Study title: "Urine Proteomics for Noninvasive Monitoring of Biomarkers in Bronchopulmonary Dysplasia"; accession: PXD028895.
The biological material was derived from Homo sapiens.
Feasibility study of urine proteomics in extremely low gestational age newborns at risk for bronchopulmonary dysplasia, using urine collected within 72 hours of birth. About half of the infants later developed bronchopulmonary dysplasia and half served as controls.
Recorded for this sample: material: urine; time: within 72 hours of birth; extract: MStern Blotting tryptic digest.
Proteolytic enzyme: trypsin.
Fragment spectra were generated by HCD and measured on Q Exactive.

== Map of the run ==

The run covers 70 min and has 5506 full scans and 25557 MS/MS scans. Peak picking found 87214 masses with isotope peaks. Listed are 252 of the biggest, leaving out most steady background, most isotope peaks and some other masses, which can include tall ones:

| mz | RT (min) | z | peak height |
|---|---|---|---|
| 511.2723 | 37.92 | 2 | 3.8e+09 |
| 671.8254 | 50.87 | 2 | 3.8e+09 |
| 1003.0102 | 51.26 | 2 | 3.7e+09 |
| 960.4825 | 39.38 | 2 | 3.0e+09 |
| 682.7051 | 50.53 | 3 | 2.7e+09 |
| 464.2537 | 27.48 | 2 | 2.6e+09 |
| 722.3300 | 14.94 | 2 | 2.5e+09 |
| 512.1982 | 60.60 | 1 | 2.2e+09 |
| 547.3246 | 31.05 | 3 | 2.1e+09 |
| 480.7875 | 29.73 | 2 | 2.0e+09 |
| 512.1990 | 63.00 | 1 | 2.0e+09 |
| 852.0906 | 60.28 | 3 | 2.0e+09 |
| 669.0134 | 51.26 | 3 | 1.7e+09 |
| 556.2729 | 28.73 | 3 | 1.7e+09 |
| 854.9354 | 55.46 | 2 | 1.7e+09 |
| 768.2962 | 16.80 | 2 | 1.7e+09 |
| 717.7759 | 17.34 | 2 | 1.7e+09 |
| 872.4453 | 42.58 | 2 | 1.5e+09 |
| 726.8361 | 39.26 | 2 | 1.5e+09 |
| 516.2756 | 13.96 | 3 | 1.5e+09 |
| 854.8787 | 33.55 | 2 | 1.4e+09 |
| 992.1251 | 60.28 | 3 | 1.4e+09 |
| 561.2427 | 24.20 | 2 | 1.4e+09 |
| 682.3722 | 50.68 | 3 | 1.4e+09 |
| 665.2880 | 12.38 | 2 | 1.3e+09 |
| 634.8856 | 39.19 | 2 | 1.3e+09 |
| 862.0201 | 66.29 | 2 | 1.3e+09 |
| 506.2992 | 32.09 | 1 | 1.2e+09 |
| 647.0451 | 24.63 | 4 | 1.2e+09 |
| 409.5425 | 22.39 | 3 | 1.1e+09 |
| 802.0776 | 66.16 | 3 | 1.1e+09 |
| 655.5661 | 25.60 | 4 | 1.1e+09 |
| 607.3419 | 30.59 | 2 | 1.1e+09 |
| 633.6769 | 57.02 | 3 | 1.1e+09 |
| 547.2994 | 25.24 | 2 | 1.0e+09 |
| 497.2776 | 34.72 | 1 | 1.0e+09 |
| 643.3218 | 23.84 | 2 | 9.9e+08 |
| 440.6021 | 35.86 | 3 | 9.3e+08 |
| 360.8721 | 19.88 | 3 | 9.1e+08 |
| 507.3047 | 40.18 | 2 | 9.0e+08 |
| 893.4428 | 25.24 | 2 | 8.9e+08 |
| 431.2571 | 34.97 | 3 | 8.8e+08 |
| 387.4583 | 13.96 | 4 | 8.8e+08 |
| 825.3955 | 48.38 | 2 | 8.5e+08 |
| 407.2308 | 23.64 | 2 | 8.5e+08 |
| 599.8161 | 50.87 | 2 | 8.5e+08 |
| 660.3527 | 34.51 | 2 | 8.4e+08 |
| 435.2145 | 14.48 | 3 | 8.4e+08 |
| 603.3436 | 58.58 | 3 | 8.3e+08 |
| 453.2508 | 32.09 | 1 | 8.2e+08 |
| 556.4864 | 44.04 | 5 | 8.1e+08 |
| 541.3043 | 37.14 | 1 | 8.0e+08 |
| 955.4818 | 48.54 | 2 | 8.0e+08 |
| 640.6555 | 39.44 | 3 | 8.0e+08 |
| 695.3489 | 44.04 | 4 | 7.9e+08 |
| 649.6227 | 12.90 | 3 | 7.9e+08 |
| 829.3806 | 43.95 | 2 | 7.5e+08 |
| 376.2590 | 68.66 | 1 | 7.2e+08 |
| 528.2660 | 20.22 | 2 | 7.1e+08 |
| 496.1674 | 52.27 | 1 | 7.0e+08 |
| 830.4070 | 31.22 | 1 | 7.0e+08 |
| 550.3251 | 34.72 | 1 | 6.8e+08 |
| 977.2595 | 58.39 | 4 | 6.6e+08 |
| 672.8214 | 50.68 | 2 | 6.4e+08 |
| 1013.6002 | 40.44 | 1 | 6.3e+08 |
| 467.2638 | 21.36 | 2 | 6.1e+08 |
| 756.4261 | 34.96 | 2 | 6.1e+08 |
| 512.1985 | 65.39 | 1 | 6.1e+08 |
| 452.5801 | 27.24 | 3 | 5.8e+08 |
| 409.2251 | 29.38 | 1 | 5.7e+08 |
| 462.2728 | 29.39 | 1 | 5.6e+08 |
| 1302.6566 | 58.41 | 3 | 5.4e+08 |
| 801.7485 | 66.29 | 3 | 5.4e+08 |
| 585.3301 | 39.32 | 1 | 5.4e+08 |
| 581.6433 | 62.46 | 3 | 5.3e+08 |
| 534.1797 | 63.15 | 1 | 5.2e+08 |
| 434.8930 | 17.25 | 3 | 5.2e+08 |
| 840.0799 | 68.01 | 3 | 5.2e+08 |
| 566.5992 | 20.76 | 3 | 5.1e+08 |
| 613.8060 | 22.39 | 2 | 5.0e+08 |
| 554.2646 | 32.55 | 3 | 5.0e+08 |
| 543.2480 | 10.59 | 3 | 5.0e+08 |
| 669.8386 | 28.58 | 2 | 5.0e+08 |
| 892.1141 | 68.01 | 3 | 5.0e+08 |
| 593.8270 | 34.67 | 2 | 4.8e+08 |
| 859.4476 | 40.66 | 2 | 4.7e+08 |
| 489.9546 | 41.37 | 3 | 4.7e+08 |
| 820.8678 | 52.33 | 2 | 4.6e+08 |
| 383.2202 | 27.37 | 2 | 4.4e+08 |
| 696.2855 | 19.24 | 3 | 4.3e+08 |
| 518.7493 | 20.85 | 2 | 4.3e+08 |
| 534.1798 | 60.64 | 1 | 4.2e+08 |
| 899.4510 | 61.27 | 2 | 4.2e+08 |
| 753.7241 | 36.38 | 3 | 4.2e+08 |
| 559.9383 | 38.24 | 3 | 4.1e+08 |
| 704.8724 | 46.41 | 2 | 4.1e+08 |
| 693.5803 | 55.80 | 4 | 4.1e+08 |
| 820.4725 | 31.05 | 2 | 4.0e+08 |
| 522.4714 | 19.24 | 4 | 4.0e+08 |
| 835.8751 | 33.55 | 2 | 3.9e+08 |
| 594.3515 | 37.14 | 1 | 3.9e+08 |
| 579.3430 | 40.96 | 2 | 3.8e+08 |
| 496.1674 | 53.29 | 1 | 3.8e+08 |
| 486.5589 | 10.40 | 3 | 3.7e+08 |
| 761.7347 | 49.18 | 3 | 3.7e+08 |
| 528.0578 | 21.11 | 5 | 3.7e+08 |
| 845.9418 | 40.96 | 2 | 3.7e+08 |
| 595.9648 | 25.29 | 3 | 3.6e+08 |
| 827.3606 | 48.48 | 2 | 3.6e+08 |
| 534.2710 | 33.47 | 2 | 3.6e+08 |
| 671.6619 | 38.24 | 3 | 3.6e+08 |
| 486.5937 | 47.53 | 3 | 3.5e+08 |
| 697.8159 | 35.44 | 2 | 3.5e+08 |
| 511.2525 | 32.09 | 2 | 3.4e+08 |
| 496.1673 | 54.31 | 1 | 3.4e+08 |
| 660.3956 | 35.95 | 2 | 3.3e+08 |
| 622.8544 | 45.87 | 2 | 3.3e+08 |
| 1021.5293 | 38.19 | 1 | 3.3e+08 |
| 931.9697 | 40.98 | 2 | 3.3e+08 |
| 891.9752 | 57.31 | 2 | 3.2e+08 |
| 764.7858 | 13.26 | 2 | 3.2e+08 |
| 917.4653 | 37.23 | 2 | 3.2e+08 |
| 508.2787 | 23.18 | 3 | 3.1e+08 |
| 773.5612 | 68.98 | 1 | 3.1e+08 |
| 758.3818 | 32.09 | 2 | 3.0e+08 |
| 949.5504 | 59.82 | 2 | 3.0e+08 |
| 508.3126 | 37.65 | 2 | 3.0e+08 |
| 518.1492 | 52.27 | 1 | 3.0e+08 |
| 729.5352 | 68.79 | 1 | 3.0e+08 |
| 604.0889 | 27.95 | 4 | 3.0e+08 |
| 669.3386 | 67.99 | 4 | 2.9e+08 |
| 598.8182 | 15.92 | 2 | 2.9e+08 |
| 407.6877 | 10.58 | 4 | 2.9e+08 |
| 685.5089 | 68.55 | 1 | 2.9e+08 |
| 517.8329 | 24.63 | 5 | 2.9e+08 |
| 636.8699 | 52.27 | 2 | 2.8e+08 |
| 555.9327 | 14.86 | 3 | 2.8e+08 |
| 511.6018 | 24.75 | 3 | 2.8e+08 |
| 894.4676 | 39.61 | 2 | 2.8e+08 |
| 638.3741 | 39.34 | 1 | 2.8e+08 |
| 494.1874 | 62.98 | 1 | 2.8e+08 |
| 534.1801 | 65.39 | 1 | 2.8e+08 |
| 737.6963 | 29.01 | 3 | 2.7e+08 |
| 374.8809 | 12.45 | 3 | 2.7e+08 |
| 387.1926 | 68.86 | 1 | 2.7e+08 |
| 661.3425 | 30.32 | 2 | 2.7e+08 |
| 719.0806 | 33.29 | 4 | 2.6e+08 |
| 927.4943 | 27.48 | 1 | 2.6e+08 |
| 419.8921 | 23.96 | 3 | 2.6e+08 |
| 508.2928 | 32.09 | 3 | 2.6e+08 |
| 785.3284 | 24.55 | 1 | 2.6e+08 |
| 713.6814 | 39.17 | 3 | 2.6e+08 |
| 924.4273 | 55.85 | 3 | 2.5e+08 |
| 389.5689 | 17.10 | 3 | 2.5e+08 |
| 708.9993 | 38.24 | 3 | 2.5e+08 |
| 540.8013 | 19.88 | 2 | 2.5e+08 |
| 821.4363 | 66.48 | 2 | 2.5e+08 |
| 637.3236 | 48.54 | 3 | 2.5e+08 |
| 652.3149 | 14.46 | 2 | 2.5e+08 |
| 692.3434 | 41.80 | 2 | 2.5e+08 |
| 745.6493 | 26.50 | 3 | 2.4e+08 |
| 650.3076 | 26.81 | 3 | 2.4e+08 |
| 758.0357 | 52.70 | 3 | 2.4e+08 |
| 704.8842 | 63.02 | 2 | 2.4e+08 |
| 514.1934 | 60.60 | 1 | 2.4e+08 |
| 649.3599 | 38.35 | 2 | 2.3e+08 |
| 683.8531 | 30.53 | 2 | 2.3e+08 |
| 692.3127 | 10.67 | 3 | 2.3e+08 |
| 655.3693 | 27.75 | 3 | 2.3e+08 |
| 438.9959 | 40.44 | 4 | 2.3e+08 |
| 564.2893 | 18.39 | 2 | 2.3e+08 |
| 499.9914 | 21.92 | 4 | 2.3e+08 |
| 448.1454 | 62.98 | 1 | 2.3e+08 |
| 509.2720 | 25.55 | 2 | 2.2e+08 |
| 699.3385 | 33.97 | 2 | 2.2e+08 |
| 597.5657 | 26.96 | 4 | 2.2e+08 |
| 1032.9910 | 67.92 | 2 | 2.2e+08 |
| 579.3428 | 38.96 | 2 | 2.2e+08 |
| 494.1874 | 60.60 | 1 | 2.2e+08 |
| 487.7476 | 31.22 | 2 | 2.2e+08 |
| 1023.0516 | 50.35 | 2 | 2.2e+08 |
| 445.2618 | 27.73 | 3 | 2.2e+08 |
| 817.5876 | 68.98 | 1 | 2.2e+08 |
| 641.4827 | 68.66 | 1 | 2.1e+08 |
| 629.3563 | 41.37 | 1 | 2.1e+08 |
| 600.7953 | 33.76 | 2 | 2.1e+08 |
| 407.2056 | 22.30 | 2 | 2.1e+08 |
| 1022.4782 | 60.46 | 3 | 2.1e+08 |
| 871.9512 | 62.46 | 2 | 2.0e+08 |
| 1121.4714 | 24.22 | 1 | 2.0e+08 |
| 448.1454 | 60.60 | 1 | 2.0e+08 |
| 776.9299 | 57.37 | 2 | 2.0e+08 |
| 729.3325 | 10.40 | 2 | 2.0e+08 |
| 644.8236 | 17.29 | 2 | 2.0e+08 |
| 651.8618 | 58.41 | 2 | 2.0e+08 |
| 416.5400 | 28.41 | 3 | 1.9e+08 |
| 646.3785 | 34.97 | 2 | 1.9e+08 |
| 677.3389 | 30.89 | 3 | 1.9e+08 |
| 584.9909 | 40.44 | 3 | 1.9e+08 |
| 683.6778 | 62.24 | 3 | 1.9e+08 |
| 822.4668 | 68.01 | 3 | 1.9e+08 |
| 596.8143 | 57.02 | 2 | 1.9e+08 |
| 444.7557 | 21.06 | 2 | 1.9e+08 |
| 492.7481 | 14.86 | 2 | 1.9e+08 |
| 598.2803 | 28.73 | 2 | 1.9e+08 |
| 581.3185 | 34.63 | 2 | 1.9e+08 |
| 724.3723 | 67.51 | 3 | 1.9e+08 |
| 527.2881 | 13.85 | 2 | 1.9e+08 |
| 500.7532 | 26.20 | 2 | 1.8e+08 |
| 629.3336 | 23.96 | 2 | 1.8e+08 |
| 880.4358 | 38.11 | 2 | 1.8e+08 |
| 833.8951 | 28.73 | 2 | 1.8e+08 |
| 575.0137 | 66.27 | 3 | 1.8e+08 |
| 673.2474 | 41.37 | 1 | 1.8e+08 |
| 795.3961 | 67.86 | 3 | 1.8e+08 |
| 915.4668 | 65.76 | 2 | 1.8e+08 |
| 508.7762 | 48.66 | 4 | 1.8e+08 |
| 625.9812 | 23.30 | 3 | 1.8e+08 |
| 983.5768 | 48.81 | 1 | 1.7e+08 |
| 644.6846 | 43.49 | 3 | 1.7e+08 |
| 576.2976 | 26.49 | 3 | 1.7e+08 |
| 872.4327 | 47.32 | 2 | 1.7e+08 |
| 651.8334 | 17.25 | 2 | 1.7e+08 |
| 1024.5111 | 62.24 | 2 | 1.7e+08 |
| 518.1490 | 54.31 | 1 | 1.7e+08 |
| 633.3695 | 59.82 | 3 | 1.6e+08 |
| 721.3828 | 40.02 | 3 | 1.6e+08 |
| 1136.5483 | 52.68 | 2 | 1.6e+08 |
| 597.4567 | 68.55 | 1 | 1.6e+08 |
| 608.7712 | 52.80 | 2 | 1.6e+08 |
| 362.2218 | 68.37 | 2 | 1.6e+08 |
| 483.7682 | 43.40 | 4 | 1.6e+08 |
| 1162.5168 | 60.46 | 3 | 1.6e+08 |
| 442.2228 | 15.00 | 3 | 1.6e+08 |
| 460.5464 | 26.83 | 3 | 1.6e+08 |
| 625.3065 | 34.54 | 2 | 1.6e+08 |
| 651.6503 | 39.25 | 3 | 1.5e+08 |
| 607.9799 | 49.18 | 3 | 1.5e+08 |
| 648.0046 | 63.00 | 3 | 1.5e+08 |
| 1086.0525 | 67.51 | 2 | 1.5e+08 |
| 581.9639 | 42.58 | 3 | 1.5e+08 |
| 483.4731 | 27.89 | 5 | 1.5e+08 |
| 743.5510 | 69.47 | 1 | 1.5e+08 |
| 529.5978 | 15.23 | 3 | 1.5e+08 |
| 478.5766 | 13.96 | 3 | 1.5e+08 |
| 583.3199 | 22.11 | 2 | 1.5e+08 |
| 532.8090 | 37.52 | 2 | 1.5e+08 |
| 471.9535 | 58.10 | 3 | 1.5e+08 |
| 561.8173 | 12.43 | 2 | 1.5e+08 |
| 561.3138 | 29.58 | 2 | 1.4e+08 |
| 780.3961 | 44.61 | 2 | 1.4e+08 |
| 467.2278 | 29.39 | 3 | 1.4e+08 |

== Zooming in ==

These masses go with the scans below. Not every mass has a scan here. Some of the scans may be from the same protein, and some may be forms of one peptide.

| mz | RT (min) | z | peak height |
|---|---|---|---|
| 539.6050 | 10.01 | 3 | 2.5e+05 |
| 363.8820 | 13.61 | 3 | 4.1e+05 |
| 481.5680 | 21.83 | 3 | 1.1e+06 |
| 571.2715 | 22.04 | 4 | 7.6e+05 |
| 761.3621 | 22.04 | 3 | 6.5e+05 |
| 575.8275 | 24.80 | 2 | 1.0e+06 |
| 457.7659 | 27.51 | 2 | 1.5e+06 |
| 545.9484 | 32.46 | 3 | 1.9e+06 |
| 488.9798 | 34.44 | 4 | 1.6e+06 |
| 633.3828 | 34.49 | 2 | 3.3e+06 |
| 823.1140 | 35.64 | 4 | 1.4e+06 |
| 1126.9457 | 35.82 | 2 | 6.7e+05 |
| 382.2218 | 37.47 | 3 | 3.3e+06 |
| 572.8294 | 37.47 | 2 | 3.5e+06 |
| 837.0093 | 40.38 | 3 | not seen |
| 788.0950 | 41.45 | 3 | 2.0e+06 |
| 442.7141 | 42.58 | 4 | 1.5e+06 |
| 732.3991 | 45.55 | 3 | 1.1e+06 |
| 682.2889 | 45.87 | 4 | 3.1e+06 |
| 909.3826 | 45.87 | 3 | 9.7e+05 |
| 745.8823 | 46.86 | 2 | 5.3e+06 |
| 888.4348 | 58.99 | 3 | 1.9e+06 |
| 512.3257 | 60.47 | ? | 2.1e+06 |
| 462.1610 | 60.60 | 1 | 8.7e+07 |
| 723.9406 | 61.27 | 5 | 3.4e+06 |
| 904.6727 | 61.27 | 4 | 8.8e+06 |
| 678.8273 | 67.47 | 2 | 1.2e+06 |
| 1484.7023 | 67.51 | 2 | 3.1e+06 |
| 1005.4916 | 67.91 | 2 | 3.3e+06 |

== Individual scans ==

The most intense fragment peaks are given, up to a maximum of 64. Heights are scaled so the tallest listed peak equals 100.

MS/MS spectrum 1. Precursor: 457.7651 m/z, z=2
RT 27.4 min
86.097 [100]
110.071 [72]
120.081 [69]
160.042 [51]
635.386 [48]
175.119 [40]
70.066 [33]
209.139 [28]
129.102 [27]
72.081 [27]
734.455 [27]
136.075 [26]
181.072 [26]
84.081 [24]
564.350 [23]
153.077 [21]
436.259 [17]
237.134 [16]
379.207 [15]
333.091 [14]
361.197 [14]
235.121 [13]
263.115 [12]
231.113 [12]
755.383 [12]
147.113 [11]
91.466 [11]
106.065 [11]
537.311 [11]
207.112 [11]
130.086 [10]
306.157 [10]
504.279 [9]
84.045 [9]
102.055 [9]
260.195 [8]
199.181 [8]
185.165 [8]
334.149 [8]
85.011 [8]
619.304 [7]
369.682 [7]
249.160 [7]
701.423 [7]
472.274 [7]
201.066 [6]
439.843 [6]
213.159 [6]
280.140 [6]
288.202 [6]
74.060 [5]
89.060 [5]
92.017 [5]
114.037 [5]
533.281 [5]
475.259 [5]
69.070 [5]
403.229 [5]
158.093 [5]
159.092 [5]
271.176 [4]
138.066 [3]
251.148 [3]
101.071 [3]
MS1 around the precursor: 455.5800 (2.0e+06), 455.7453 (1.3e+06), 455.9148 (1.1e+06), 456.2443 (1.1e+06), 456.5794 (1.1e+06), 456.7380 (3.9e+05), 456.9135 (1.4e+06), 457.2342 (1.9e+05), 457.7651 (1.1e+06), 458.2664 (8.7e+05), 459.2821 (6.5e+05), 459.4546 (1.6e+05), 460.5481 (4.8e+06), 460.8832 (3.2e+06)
Proposed peptide: [+43.0058]-HVAYIIR - 85%
Interpreted peaks: 86.097 immonium L/I, 110.071 immonium H, 635.386 y5, 175.119 y1, 72.081 immonium V, 734.455 y6, 136.075 immonium Y, 181.072 b1, 564.350 y4, 153.077 a1, 280.140 b2, 288.202 y2, 158.093 y1-NH3, 271.176 y2-NH3

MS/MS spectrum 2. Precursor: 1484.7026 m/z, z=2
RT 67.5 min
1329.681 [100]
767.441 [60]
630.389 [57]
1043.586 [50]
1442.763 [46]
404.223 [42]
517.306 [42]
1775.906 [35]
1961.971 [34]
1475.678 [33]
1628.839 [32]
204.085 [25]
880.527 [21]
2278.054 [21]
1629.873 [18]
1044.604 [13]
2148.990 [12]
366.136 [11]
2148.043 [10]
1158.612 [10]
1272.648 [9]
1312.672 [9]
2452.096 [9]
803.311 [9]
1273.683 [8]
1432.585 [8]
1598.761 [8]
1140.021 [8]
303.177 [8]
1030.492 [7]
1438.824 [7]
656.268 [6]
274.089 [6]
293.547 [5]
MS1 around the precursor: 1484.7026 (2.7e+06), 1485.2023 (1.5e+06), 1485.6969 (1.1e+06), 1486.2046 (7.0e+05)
Proposed peptide: GFGSLNDEGEGEFWLGNDYLHLLTQR isolated at M+1 - 98%
Interpreted peaks: 1329.681 y11, 767.441 y6, 630.389 y5, 1043.586 y8, 1442.763 y12, 404.223 y3, 517.306 y4, 1775.906 y14, 1961.971 y16, 1475.678 parent-NH3++, 1628.839 y13, 880.527 y7, 2148.043 y18, 1158.612 y9, 1272.648 y10, 1312.672 y11-NH3, 803.311 b8-NH3, 303.177 y2

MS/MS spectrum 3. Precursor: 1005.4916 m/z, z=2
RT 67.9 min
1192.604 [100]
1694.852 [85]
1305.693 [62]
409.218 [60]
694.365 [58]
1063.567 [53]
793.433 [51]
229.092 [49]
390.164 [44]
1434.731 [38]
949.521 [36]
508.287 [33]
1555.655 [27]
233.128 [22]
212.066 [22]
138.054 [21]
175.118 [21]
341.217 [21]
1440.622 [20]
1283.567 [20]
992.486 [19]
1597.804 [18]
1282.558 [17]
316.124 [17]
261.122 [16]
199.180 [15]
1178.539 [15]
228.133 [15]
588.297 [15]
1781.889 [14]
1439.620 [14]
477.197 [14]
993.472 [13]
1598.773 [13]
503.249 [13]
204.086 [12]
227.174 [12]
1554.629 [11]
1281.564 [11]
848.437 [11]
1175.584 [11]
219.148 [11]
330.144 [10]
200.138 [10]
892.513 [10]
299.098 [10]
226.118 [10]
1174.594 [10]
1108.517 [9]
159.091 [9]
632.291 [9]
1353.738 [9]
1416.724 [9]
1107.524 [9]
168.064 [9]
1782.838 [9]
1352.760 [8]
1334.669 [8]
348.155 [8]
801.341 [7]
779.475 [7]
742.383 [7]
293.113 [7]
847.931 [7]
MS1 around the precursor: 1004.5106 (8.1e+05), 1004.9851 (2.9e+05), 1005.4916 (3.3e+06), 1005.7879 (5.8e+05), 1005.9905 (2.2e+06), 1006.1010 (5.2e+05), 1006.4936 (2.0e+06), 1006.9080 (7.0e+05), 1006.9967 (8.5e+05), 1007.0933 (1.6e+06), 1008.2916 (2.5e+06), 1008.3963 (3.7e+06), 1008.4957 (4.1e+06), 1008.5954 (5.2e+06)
Proposed peptide: NNSPYEIENGVVWVSFR - 99%
Interpreted peaks: 1192.604 y10, 1694.852 y14, 1305.693 y11, 409.218 y3, 694.365 y5, 1063.567 y9, 793.433 y6, 229.092 b2, 390.164 int PYE, 1434.731 y12, 949.521 y8, 508.287 y4, 233.128 int PY-CO, 212.066 b2-NH3, 175.118 y1, 1597.804 y13, 316.124 b3, 261.122 int PY, 588.297 y10-NH3++, 1781.889 y15, 477.197 int SPYE, 503.249 int PYEI, 848.437 y14++ isotope, 1175.584 y10-NH3, 330.144 int SPY-H2O, 299.098 b3-NH3, 1174.594 y10-H2O, 159.091 immonium W, 632.291 int PYEIE, 1416.724 y12-H2O, 348.155 int SPY, 801.341 b7-NH3, 293.113 int YE, 847.931 y14++

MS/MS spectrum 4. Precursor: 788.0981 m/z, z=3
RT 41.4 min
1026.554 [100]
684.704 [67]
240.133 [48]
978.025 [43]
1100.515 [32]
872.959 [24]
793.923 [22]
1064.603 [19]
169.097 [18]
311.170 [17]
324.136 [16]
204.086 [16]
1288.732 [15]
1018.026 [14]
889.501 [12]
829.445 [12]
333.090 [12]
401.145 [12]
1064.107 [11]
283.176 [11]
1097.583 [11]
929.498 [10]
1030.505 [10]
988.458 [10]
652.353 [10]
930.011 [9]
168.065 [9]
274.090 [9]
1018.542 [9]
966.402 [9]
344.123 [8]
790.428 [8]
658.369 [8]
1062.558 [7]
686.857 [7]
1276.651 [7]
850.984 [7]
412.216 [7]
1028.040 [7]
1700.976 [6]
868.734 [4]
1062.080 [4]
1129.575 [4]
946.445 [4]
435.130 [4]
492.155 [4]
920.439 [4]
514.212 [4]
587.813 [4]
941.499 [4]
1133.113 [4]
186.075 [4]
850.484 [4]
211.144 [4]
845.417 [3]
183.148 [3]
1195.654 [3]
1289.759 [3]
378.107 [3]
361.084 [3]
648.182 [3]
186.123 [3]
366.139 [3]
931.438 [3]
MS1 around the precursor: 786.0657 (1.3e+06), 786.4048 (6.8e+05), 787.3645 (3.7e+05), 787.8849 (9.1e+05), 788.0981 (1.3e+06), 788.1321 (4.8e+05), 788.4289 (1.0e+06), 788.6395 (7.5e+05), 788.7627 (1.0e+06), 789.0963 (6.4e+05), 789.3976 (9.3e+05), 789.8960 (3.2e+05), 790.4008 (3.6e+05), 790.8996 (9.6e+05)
Proposed peptide: PAAAPPLSAPNYPTISRPLIC[+57.0215]R - 90%
Interpreted peaks: 1026.554 y18++, 240.133 b3, 978.025 y17++, 872.959 y15++, 793.923 y13++, 169.097 b2, 311.170 b4, 829.445 y14++, 283.176 a4, 1097.583 y20++, 929.498 y16++, 658.369 y5, 1062.080 y19++, 1133.113 y21++, 211.144 int PL, 183.148 int PL-CO, 1195.654 y10-NH3

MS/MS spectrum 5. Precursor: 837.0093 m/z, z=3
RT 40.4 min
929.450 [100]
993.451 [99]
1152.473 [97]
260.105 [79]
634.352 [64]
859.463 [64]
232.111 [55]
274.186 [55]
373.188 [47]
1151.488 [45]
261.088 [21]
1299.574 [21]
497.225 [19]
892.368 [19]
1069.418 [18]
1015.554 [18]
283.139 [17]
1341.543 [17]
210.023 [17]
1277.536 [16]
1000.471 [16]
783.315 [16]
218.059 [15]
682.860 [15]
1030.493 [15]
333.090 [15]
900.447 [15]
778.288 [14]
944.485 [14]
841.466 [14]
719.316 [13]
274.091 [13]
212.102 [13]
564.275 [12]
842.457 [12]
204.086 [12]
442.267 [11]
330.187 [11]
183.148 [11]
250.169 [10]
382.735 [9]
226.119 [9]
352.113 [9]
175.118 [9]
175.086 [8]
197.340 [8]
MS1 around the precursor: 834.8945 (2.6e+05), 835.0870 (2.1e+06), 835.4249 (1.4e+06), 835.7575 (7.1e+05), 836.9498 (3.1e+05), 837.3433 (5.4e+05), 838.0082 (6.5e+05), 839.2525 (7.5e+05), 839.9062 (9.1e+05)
Proposed peptide: YQC[+57.0215]TC[+57.0215]LDGAVGC[+57.0215]MPLC[+57.0215]SM[+15.9949]DVR - 90%
Interpreted peaks: 929.450 y8-CH4SO, 993.451 y8, 274.186 y2, 497.225 y8++, 1069.418 b9, 1341.543 y11, 783.315 y6, 719.316 y6-CH4SO, 175.118 y1

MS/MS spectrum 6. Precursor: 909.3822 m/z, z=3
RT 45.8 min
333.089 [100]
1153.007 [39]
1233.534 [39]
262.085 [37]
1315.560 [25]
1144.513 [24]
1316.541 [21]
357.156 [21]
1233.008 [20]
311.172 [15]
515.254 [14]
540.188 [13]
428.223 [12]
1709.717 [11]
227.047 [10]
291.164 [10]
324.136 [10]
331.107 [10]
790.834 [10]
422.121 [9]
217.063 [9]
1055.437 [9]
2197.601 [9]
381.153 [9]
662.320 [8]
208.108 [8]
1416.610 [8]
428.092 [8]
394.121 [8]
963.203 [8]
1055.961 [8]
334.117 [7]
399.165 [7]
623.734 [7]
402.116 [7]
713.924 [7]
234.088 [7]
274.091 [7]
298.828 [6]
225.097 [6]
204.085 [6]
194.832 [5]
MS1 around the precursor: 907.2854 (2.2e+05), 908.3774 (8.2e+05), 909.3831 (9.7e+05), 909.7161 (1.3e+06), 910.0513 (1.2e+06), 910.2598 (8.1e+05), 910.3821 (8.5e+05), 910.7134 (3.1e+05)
Proposed peptide: TC[+57.0215]C[+57.0215]PVNWVEHQGSC[+57.0215]YWFSHSGK - 90%
Interpreted peaks: 1153.007 y19++, 262.085 b2, 1315.560 y11, 357.156 int C[+57.0215]PV, 1233.008 y20++, 311.172 int PVN, 515.254 y5, 428.223 y4, 1709.717 y14, 291.164 y3, 790.834 y13++, 662.320 y6, 394.121 a3, 234.088 a2

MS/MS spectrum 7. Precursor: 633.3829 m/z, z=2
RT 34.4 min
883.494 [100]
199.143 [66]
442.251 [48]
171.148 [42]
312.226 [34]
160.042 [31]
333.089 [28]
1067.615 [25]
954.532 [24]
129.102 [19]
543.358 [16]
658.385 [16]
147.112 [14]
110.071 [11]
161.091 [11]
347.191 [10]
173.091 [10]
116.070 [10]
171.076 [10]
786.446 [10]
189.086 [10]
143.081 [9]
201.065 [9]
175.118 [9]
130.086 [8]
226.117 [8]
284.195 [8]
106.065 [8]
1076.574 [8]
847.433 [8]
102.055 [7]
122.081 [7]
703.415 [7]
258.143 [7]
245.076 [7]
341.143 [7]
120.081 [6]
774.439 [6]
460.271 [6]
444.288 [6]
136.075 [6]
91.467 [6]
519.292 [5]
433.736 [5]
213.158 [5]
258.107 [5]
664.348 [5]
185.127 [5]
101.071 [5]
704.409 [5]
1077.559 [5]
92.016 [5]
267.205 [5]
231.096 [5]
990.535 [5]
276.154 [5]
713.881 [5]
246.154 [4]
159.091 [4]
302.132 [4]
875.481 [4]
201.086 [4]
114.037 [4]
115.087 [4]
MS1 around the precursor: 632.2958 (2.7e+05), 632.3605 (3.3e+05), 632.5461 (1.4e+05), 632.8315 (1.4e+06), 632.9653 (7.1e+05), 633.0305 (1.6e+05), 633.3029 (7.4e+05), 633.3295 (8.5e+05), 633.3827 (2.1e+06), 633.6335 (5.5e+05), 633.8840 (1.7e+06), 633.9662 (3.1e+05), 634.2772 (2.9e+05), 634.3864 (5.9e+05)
Proposed peptide: VVLAPQDVVVAR - 99%
Interpreted peaks: 883.494 y8, 199.143 b2, 442.251 y8++, 171.148 a2, 312.226 b3, 1067.615 y10, 954.532 y9, 543.358 y5, 658.385 y6, 786.446 y7, 175.118 y1, 226.117 int PQ, 284.195 int VLA, 341.143 int PQD, 444.288 y4, 433.736 y8-NH3++, 213.158 int VL, 185.127 int LA, 101.071 immonium Q, 246.154 y2

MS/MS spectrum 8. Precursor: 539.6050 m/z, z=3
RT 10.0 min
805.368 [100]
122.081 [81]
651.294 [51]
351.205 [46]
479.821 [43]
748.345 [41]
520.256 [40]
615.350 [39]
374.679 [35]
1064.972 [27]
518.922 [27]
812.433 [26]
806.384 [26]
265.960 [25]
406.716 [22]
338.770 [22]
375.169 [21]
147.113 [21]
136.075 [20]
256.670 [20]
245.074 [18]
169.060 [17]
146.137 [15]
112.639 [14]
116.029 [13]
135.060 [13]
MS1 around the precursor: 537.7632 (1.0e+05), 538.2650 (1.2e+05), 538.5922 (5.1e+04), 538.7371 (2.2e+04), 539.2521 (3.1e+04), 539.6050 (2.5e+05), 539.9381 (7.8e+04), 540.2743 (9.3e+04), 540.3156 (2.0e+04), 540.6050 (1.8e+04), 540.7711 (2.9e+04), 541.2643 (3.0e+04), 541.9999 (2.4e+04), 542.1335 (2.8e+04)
Proposed peptide: RKSPASGQGPMC[+57.0215]NVK - 90%
Interpreted peaks: 805.368 y7, 651.294 y5, 748.345 y6, 520.256 y4, 374.679 y6++, 812.433 b8, 406.716 b8++, 147.113 y1

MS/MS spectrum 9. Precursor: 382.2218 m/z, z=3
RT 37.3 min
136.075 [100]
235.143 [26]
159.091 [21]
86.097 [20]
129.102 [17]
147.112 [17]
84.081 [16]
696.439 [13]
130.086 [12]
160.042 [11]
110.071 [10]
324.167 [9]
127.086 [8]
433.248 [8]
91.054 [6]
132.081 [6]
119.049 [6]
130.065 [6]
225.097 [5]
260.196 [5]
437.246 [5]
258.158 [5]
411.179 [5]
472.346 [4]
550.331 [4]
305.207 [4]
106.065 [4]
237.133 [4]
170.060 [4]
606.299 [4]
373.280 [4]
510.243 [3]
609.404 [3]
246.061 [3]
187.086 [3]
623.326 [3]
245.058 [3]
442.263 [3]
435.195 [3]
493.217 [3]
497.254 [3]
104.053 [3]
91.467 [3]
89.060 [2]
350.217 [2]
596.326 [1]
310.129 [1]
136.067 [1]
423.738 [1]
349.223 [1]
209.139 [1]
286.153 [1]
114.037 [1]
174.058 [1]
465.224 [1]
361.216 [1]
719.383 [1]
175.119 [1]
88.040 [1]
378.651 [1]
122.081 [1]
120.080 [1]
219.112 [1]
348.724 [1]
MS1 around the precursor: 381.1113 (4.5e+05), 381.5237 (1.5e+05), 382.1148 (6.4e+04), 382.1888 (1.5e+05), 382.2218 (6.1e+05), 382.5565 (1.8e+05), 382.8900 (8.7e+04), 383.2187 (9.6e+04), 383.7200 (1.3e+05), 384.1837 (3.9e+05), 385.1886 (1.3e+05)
Proposed peptide: YVWSHVILK - 99%
Interpreted peaks: 136.075 immonium Y, 235.143 a2, 159.091 immonium W, 86.097 immonium L/I, 129.102 y1-H2O, 147.112 y1, 84.081 immonium K-NH3, 696.439 y6, 130.086 y1-NH3, 110.071 immonium H, 324.167 int SHV, 433.248 y7-NH3++, 225.097 int SH, 260.196 y2, 437.246 int SHVI, 258.158 int VW-CO, 411.179 int WSH, 472.346 y4, 305.207 y5++, 237.133 int HV, 373.280 y3, 510.243 int VWSH, 609.404 y5, 350.217 int HVI, 209.139 int HV-CO, 286.153 int VW, 348.724 y6++

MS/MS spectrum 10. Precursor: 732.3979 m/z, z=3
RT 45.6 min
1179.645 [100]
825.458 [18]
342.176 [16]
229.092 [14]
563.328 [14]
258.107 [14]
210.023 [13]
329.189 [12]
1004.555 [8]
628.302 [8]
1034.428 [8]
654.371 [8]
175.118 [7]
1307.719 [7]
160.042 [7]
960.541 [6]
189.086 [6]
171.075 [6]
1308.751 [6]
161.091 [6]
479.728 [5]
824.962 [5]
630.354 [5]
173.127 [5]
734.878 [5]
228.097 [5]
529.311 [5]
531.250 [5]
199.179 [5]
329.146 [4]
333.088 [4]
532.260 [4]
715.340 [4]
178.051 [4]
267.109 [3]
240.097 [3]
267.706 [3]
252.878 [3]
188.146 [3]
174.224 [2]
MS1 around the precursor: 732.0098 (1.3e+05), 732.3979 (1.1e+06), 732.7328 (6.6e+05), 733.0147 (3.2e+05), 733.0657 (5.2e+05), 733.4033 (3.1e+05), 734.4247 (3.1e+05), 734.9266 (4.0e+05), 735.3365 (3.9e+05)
Proposed peptide: STSASINNLKPGTVYVFQIR - 90%
Interpreted peaks: 1179.645 y10, 825.458 y6, 342.176 int INN, 229.092 int NN, 563.328 y4, 258.107 b3-H2O, 654.371 y11++, 175.118 y1, 960.541 y17++, 189.086 b2, 171.075 b2-H2O, 161.091 a2, 824.962 y14++, 329.146 b4-H2O

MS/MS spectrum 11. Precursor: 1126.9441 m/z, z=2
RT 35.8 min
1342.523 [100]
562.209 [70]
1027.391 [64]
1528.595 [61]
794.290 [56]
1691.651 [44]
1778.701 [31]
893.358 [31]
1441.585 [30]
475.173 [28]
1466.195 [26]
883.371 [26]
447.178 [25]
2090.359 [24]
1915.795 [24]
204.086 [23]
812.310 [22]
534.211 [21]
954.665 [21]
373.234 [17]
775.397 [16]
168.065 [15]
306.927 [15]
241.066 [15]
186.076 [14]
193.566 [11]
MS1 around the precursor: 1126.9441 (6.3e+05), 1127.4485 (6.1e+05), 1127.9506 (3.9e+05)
Proposed peptide: C[+39.9949]PPHSYSVWEGATSC[+57.0215]TC[+57.0215]DR - 40%
Interpreted peaks: 1342.523 y11, 562.209 b5, 1027.391 y9, 1528.595 y13, 794.290 b7-H2O, 1691.651 y14, 1778.701 y15, 893.358 b8-H2O, 1441.585 y12, 475.173 b4, 447.178 a4, 1915.795 y16, 812.310 b7, 534.211 a5, 241.066 b2

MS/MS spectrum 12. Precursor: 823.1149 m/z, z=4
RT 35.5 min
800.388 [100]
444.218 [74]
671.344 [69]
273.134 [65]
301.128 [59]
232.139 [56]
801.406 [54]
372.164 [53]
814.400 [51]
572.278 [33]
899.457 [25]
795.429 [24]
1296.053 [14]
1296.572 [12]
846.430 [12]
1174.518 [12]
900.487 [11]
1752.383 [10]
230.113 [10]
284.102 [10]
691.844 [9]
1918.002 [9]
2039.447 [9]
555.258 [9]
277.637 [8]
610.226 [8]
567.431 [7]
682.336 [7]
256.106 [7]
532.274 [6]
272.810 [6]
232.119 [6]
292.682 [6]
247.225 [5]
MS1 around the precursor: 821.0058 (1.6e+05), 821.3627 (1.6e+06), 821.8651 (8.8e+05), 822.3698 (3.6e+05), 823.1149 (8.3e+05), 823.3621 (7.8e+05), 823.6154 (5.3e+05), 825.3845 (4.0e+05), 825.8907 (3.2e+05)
Proposed peptide: NWAVTQPDNWHGHELGGSEDC[+57.0215]VEVQPDGR - 90%
Interpreted peaks: 800.388 y7, 444.218 y4, 671.344 y6, 273.134 a2, 301.128 b2, 232.139 y2, 372.164 b3, 572.278 b5, 899.457 y8, 1174.518 y10, 230.113 int TQ, 284.102 b2-NH3, 555.258 b5-NH3, 277.637 y5-H2O++, 682.336 b6-H2O

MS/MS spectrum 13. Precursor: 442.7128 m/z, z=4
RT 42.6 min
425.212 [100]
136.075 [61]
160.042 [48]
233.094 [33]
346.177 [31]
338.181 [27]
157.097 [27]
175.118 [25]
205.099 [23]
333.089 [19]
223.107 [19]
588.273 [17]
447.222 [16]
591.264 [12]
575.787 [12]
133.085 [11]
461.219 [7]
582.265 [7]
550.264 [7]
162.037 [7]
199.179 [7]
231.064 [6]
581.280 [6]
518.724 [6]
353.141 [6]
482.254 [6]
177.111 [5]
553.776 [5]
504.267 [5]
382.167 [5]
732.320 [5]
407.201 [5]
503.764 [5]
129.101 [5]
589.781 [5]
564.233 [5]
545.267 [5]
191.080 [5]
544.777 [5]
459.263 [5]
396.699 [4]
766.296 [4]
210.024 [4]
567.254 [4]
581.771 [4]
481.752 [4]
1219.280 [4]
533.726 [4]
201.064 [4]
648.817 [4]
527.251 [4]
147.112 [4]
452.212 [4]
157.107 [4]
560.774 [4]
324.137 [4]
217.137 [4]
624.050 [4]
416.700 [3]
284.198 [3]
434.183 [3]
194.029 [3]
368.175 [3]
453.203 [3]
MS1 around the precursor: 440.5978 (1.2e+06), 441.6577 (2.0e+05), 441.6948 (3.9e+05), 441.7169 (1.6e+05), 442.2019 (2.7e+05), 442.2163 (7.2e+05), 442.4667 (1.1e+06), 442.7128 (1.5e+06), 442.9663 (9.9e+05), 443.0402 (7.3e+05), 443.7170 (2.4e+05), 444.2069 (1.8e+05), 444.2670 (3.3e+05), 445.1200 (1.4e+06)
Proposed peptide: not identified

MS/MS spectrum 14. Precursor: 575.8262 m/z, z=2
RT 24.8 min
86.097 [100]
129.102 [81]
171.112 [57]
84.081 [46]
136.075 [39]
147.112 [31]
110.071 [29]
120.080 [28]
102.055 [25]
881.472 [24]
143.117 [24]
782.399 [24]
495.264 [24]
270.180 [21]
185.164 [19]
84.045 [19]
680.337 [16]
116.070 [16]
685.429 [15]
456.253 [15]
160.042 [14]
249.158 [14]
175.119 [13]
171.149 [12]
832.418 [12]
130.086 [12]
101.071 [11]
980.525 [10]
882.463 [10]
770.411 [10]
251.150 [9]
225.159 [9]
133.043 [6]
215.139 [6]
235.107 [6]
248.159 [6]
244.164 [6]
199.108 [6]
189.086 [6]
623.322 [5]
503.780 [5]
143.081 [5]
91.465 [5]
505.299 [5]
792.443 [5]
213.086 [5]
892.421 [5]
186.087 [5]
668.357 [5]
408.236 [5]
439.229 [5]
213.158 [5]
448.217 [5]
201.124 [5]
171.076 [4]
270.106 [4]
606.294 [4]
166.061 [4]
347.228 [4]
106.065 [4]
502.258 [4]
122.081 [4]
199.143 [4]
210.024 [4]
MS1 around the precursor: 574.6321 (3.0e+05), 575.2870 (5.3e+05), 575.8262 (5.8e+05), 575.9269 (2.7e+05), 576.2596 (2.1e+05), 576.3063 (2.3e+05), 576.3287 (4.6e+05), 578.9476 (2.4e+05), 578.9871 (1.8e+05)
Proposed peptide: VAVVNYASTVK - 99%
Interpreted peaks: 129.102 y1-H2O, 171.112 b2, 84.081 immonium K-NH3, 136.075 immonium Y, 147.112 y1, 881.472 y8, 143.117 a2, 782.399 y7, 270.180 b3, 130.086 y1-NH3, 980.525 y9, 505.299 y5, 668.357 y6, 448.217 int VNYA, 347.228 y3

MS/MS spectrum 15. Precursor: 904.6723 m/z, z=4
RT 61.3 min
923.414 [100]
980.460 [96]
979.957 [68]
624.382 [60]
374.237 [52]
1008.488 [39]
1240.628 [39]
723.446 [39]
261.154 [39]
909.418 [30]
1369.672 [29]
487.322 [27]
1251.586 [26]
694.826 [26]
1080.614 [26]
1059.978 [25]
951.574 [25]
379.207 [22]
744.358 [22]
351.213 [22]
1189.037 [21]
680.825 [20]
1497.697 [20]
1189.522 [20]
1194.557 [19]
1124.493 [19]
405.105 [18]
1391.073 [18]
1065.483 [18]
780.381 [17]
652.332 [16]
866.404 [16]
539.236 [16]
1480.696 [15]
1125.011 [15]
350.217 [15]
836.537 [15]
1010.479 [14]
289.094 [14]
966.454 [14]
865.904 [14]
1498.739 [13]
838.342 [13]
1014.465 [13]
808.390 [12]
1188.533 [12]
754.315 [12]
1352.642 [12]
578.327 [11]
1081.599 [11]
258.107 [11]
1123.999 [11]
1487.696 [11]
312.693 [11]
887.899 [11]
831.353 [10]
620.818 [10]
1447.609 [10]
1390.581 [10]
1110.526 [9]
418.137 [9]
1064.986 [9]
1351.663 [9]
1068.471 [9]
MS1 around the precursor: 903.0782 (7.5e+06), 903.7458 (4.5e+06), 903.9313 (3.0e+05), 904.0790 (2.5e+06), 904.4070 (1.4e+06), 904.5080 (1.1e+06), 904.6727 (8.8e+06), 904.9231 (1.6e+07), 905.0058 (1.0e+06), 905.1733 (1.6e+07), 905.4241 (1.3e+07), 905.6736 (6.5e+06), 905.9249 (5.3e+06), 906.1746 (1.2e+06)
Proposed peptide: ALGHC[+57.0215]LQEVWGHVGADDLC[+57.0215]QEC[+57.0215]EDIVHILNK - 99%
Interpreted peaks: 923.414 b17++, 980.460 b18++ isotope, 979.957 b18++, 624.382 y5, 374.237 y3, 1008.488 b9, 1240.628 y10, 723.446 y6, 261.154 y2, 909.418 b8, 1369.672 y11, 487.322 y4, 1251.586 b11, 694.826 b12++, 1080.614 y9, 1059.978 b19++, 379.207 b4, 744.358 b13++, 351.213 a4, 1189.037 b21++ isotope, 1194.557 b10, 1124.493 b20++ isotope, 405.105 int C[+57.0215]ED, 1391.073 b24++ isotope, 1065.483 y18++ isotope, 780.381 b7, 866.404 b16++ isotope, 539.236 b5, 1480.696 y12-NH3, 350.217 int IVH, 836.537 y7, 289.094 int C[+57.0215]Q, 865.904 b16++, 808.390 b15++, 1188.533 b21++, 1352.642 y11-NH3, 258.107 int QE, 1123.999 b20++, 1487.696 b13, 312.693 y5++, 620.818 y10++, 1390.581 b24++, 418.137 int C[+57.0215]QE, 1064.986 y18++, 1351.663 y11-H2O

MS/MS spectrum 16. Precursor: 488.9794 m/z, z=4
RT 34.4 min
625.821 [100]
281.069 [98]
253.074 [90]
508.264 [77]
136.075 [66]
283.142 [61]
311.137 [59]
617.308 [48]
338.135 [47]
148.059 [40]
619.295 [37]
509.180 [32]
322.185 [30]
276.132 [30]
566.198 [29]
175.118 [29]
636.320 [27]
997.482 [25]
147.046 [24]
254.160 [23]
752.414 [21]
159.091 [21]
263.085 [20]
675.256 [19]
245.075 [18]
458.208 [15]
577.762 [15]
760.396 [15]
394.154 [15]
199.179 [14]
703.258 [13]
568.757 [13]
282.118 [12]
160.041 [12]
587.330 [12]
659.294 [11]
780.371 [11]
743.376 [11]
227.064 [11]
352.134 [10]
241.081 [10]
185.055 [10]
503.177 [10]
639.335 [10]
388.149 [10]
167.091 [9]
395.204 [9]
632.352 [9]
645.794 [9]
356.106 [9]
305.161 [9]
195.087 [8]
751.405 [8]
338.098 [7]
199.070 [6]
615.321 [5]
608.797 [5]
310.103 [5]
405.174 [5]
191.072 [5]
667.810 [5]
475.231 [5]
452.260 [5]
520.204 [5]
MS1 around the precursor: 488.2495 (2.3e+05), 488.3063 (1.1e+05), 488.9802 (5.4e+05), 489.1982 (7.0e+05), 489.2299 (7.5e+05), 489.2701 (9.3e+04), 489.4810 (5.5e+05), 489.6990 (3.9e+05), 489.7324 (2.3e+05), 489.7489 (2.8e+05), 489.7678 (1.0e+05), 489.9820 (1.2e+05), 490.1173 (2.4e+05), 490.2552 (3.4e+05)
Proposed peptide: C[+39.9949]HIDGHPRPTYQWFR - 75%
Interpreted peaks: 625.821 y9++, 281.069 b2, 253.074 a2, 508.264 y3, 136.075 immonium Y, 617.308 y9-NH3++, 619.295 y4-NH3, 509.180 b4, 322.185 y2, 566.198 b5, 175.118 y1, 636.320 y4, 997.482 y7, 254.160 int PR, 159.091 immonium W, 577.762 b10++, 394.154 b3, 703.258 b6, 568.757 b10-H2O++, 659.294 b11++, 780.371 y12++, 743.376 int PRPTYQ, 352.134 b6++, 167.091 int GH-CO, 305.161 y2-NH3, 195.087 int GH, 615.321 int PRPTY, 452.260 int PRPT

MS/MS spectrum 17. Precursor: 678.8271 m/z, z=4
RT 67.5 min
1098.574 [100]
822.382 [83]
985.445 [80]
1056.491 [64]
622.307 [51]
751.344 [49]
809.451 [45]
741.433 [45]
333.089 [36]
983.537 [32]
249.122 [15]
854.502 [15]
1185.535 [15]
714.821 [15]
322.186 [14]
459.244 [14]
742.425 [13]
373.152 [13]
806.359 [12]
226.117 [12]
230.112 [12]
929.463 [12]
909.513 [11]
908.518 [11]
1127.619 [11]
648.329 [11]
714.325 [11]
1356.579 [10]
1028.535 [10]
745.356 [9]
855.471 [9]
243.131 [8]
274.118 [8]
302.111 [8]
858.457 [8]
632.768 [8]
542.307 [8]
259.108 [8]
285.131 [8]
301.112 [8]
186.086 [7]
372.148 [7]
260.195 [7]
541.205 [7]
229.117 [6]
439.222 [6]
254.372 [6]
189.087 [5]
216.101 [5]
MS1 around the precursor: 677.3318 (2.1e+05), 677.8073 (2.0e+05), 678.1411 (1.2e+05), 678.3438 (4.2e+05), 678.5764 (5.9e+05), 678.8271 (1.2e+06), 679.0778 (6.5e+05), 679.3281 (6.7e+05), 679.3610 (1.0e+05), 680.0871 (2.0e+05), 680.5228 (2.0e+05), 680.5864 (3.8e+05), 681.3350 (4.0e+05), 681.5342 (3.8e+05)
Proposed peptide: GSVLRVELEDWAGNEAYAEYHFR isolated at M+1 - 98%
Interpreted peaks: 1098.574 b10, 822.382 y6, 985.445 y7, 1056.491 y8, 622.307 y4, 751.344 y5, 741.433 b7, 983.537 b9, 854.502 b8, 1185.535 y9, 714.821 y12++ isotope, 322.186 y2, 459.244 y3, 226.117 b3-H2O, 714.325 y12++, 1356.579 y11, 243.131 int EL, 274.118 int DW-CO, 302.111 int DW, 285.131 int HF, 301.112 int GNE, 372.148 int AGNE, 229.117 int VE

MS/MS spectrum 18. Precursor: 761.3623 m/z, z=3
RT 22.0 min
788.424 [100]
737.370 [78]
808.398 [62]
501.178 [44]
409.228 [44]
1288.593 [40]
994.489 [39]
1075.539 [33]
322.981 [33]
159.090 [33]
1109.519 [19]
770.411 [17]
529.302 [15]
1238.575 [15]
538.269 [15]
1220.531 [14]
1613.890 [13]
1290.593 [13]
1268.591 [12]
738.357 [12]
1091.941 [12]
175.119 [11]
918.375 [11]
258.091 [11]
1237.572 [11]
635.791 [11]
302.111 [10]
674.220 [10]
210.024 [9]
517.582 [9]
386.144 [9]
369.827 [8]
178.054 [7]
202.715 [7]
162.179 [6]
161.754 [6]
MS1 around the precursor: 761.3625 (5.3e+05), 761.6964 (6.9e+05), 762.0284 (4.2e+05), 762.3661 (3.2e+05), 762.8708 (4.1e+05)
Proposed peptide: RATTVTGTPC[+57.0215]QDWAAQEPHR - 99%
Interpreted peaks: 788.424 b8, 737.370 y6, 808.398 y7, 501.178 int PC[+57.0215]QD, 409.228 y3, 1288.593 b12, 994.489 y8, 159.090 immonium W, 1109.519 y9, 770.411 b8-H2O, 529.302 b5, 1238.575 y10 isotope, 538.269 y4, 1220.531 y10-NH3, 175.119 y1, 258.091 int PC[+57.0215], 1237.572 y10, 635.791 b12-H2O++, 302.111 int DW

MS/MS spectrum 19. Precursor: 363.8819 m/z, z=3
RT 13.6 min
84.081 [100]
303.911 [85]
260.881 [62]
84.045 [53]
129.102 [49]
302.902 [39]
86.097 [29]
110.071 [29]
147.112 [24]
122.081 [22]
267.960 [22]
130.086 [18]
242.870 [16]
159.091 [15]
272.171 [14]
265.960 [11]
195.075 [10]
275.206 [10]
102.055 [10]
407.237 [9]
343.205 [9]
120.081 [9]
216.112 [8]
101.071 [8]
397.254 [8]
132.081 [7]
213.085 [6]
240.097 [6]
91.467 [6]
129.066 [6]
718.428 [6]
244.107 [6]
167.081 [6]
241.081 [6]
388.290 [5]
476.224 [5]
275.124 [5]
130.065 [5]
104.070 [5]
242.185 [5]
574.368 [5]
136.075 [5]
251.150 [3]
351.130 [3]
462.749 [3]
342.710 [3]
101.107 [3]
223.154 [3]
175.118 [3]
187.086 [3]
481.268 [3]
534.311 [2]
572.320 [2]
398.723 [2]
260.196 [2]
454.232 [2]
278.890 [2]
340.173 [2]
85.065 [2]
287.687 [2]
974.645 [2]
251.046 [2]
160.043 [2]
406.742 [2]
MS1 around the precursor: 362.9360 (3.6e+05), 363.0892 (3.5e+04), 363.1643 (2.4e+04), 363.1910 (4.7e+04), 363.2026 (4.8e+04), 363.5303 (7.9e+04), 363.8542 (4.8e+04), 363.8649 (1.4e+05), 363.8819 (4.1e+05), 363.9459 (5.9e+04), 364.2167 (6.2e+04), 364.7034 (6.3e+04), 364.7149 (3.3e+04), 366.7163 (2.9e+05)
Proposed peptide: KGWALHHLK - 99%
Interpreted peaks: 84.081 immonium K-NH3, 129.102 y1-H2O, 86.097 immonium L/I, 110.071 immonium H, 147.112 y1, 130.086 y1-NH3, 159.091 immonium W, 397.254 y3, 718.428 y6, 242.185 y2-H2O, 101.107 a1, 481.268 y8++, 534.311 y4, 260.196 y2

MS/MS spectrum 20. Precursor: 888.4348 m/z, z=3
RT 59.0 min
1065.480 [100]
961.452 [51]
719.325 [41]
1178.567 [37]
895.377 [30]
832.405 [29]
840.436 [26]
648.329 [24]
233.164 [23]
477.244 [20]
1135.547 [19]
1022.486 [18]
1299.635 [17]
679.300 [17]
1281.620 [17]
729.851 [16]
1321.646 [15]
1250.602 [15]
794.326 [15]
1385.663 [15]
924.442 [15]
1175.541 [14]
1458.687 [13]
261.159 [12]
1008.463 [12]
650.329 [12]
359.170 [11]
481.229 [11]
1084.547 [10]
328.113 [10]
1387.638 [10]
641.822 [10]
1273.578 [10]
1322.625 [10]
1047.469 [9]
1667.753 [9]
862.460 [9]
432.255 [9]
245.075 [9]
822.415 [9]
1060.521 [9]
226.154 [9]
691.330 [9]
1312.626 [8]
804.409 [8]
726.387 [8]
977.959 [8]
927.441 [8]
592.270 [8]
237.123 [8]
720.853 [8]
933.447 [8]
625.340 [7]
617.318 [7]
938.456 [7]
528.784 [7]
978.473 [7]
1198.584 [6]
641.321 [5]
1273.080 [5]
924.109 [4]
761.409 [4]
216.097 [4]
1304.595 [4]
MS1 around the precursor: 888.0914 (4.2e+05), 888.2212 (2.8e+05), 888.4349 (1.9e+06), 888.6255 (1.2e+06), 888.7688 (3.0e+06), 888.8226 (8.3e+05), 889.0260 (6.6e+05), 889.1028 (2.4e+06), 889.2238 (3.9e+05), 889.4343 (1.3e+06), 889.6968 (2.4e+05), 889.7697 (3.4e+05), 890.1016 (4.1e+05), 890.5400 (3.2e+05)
Proposed peptide: FIVQHTNPFNTWIGLTDSDGSWK - 99%
Interpreted peaks: 1065.480 y10, 1178.567 y11, 895.377 y8, 840.436 b7, 233.164 a2, 477.244 y4, 1299.635 b11, 679.300 y6, 1281.620 b11-H2O, 794.326 y7, 261.159 b2, 1008.463 y9, 650.329 b11++, 359.170 int NPF, 1084.547 b9, 641.822 b11-NH3++, 1047.469 y10-H2O, 822.415 b7-H2O, 726.387 b6, 592.270 y5, 625.340 b5, 1198.584 b10, 641.321 b11-H2O++, 216.097 int TN

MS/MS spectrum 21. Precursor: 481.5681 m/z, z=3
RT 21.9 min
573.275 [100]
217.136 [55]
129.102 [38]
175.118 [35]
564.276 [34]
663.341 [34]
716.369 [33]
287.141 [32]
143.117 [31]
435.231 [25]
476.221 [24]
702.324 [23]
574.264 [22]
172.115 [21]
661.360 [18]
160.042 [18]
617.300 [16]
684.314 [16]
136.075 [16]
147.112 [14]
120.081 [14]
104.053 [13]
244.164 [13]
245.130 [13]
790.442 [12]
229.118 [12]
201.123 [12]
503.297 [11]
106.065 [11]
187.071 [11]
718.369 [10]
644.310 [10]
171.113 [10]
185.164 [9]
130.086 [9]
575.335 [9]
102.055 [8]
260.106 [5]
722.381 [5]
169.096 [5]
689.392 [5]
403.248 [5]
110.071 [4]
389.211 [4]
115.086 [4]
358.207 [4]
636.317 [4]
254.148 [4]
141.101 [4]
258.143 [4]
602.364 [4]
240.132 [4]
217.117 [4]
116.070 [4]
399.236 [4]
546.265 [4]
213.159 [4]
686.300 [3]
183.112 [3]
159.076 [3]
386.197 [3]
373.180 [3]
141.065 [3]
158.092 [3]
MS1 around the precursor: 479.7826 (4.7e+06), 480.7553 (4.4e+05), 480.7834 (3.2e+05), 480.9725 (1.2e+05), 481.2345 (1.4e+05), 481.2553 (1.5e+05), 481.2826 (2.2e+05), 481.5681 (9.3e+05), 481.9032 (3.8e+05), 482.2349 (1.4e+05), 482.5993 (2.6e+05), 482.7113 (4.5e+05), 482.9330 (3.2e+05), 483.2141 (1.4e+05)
Proposed peptide: LDKEESPAPWDR - 99%
Interpreted peaks: 573.275 y4, 175.118 y1, 287.141 y4++, 476.221 y3, 702.324 b6, 684.314 b6-H2O, 229.118 b2, 201.123 a2, 644.310 y5, 102.055 immonium E, 158.092 y1-NH3

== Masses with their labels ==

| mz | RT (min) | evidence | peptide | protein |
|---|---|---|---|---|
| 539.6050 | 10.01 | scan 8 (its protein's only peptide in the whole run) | RKSPASGQGPMC[+57.0215]NVK | ADAMTS4 (rests on one peptide) |
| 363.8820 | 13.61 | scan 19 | KGWALHHLK | CRELD1 |
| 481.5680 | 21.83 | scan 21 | LDKEESPAPWDR | LILRB4 |
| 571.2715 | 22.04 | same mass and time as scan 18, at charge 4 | RATTVTGTPC[+57.0215]QDWAAQEPHR | PLG |
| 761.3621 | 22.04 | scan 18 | RATTVTGTPC[+57.0215]QDWAAQEPHR | PLG |
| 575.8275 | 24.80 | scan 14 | VAVVNYASTVK | MATN3 |
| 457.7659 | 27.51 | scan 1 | [+43.0058]-HVAYIIR | LCN1 (or a close relative) |
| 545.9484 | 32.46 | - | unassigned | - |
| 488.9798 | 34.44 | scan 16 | C[+39.9949]HIDGHPRPTYQWFR (uncertain) | PTK7, if the peptide is right |
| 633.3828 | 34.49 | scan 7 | VVLAPQDVVVAR | PTK7 |
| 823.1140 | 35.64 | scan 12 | NWAVTQPDNWHGHELGGSEDC[+57.0215]VEVQPDGR | ASGR2 |
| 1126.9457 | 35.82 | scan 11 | C[+39.9949]PPHSYSVWEGATSC[+57.0215]TC[+57.0215]DR (only a guess) | EPHA4, if the peptide is right |
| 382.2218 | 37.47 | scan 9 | YVWSHVILK | CLMP |
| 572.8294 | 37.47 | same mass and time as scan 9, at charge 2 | YVWSHVILK | CLMP |
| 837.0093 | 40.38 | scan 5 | YQC[+57.0215]TC[+57.0215]LDGAVGC[+57.0215]MPLC[+57.0215]SM[+15.9949]DVR | CCN2 |
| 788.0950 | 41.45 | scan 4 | PAAAPPLSAPNYPTISRPLIC[+57.0215]R | FBLN5 |
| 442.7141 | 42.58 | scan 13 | unassigned | - |
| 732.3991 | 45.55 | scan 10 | STSASINNLKPGTVYVFQIR | EPHA7 |
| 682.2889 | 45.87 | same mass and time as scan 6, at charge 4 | TC[+57.0215]C[+57.0215]PVNWVEHQGSC[+57.0215]YWFSHSGK | ASGR2 |
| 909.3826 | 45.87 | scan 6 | TC[+57.0215]C[+57.0215]PVNWVEHQGSC[+57.0215]YWFSHSGK | ASGR2 |
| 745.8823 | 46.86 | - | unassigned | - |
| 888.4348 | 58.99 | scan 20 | FIVQHTNPFNTWIGLTDSDGSWK | ASGR2 |
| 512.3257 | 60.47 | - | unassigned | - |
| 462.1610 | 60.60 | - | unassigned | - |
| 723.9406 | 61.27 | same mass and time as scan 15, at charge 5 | ALGHC[+57.0215]LQEVWGHVGADDLC[+57.0215]QEC[+57.0215]EDIVHILNK | SFTPB |
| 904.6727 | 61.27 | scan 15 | ALGHC[+57.0215]LQEVWGHVGADDLC[+57.0215]QEC[+57.0215]EDIVHILNK | SFTPB |
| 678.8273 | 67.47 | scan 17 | GSVLRVELEDWAGNEAYAEYHFR isolated at M+1 | FGA |
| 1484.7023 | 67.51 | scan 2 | GFGSLNDEGEGEFWLGNDYLHLLTQR isolated at M+1 | FGA |
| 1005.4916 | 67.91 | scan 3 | NNSPYEIENGVVWVSFR | FGA |

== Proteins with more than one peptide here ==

- Scans 2, 3 and 17: 3 peptides of Fibrinogen alpha chain (FGA, P02671). These scans cover residues 695-743 and 831-847 of its 866 residues.
- Scans 6, 12 and 20: 3 peptides of Asialoglycoprotein receptor 2 (ASGR2, P07307). These scans cover residues 175-196, 223-245 and 258-286 of its 311 residues.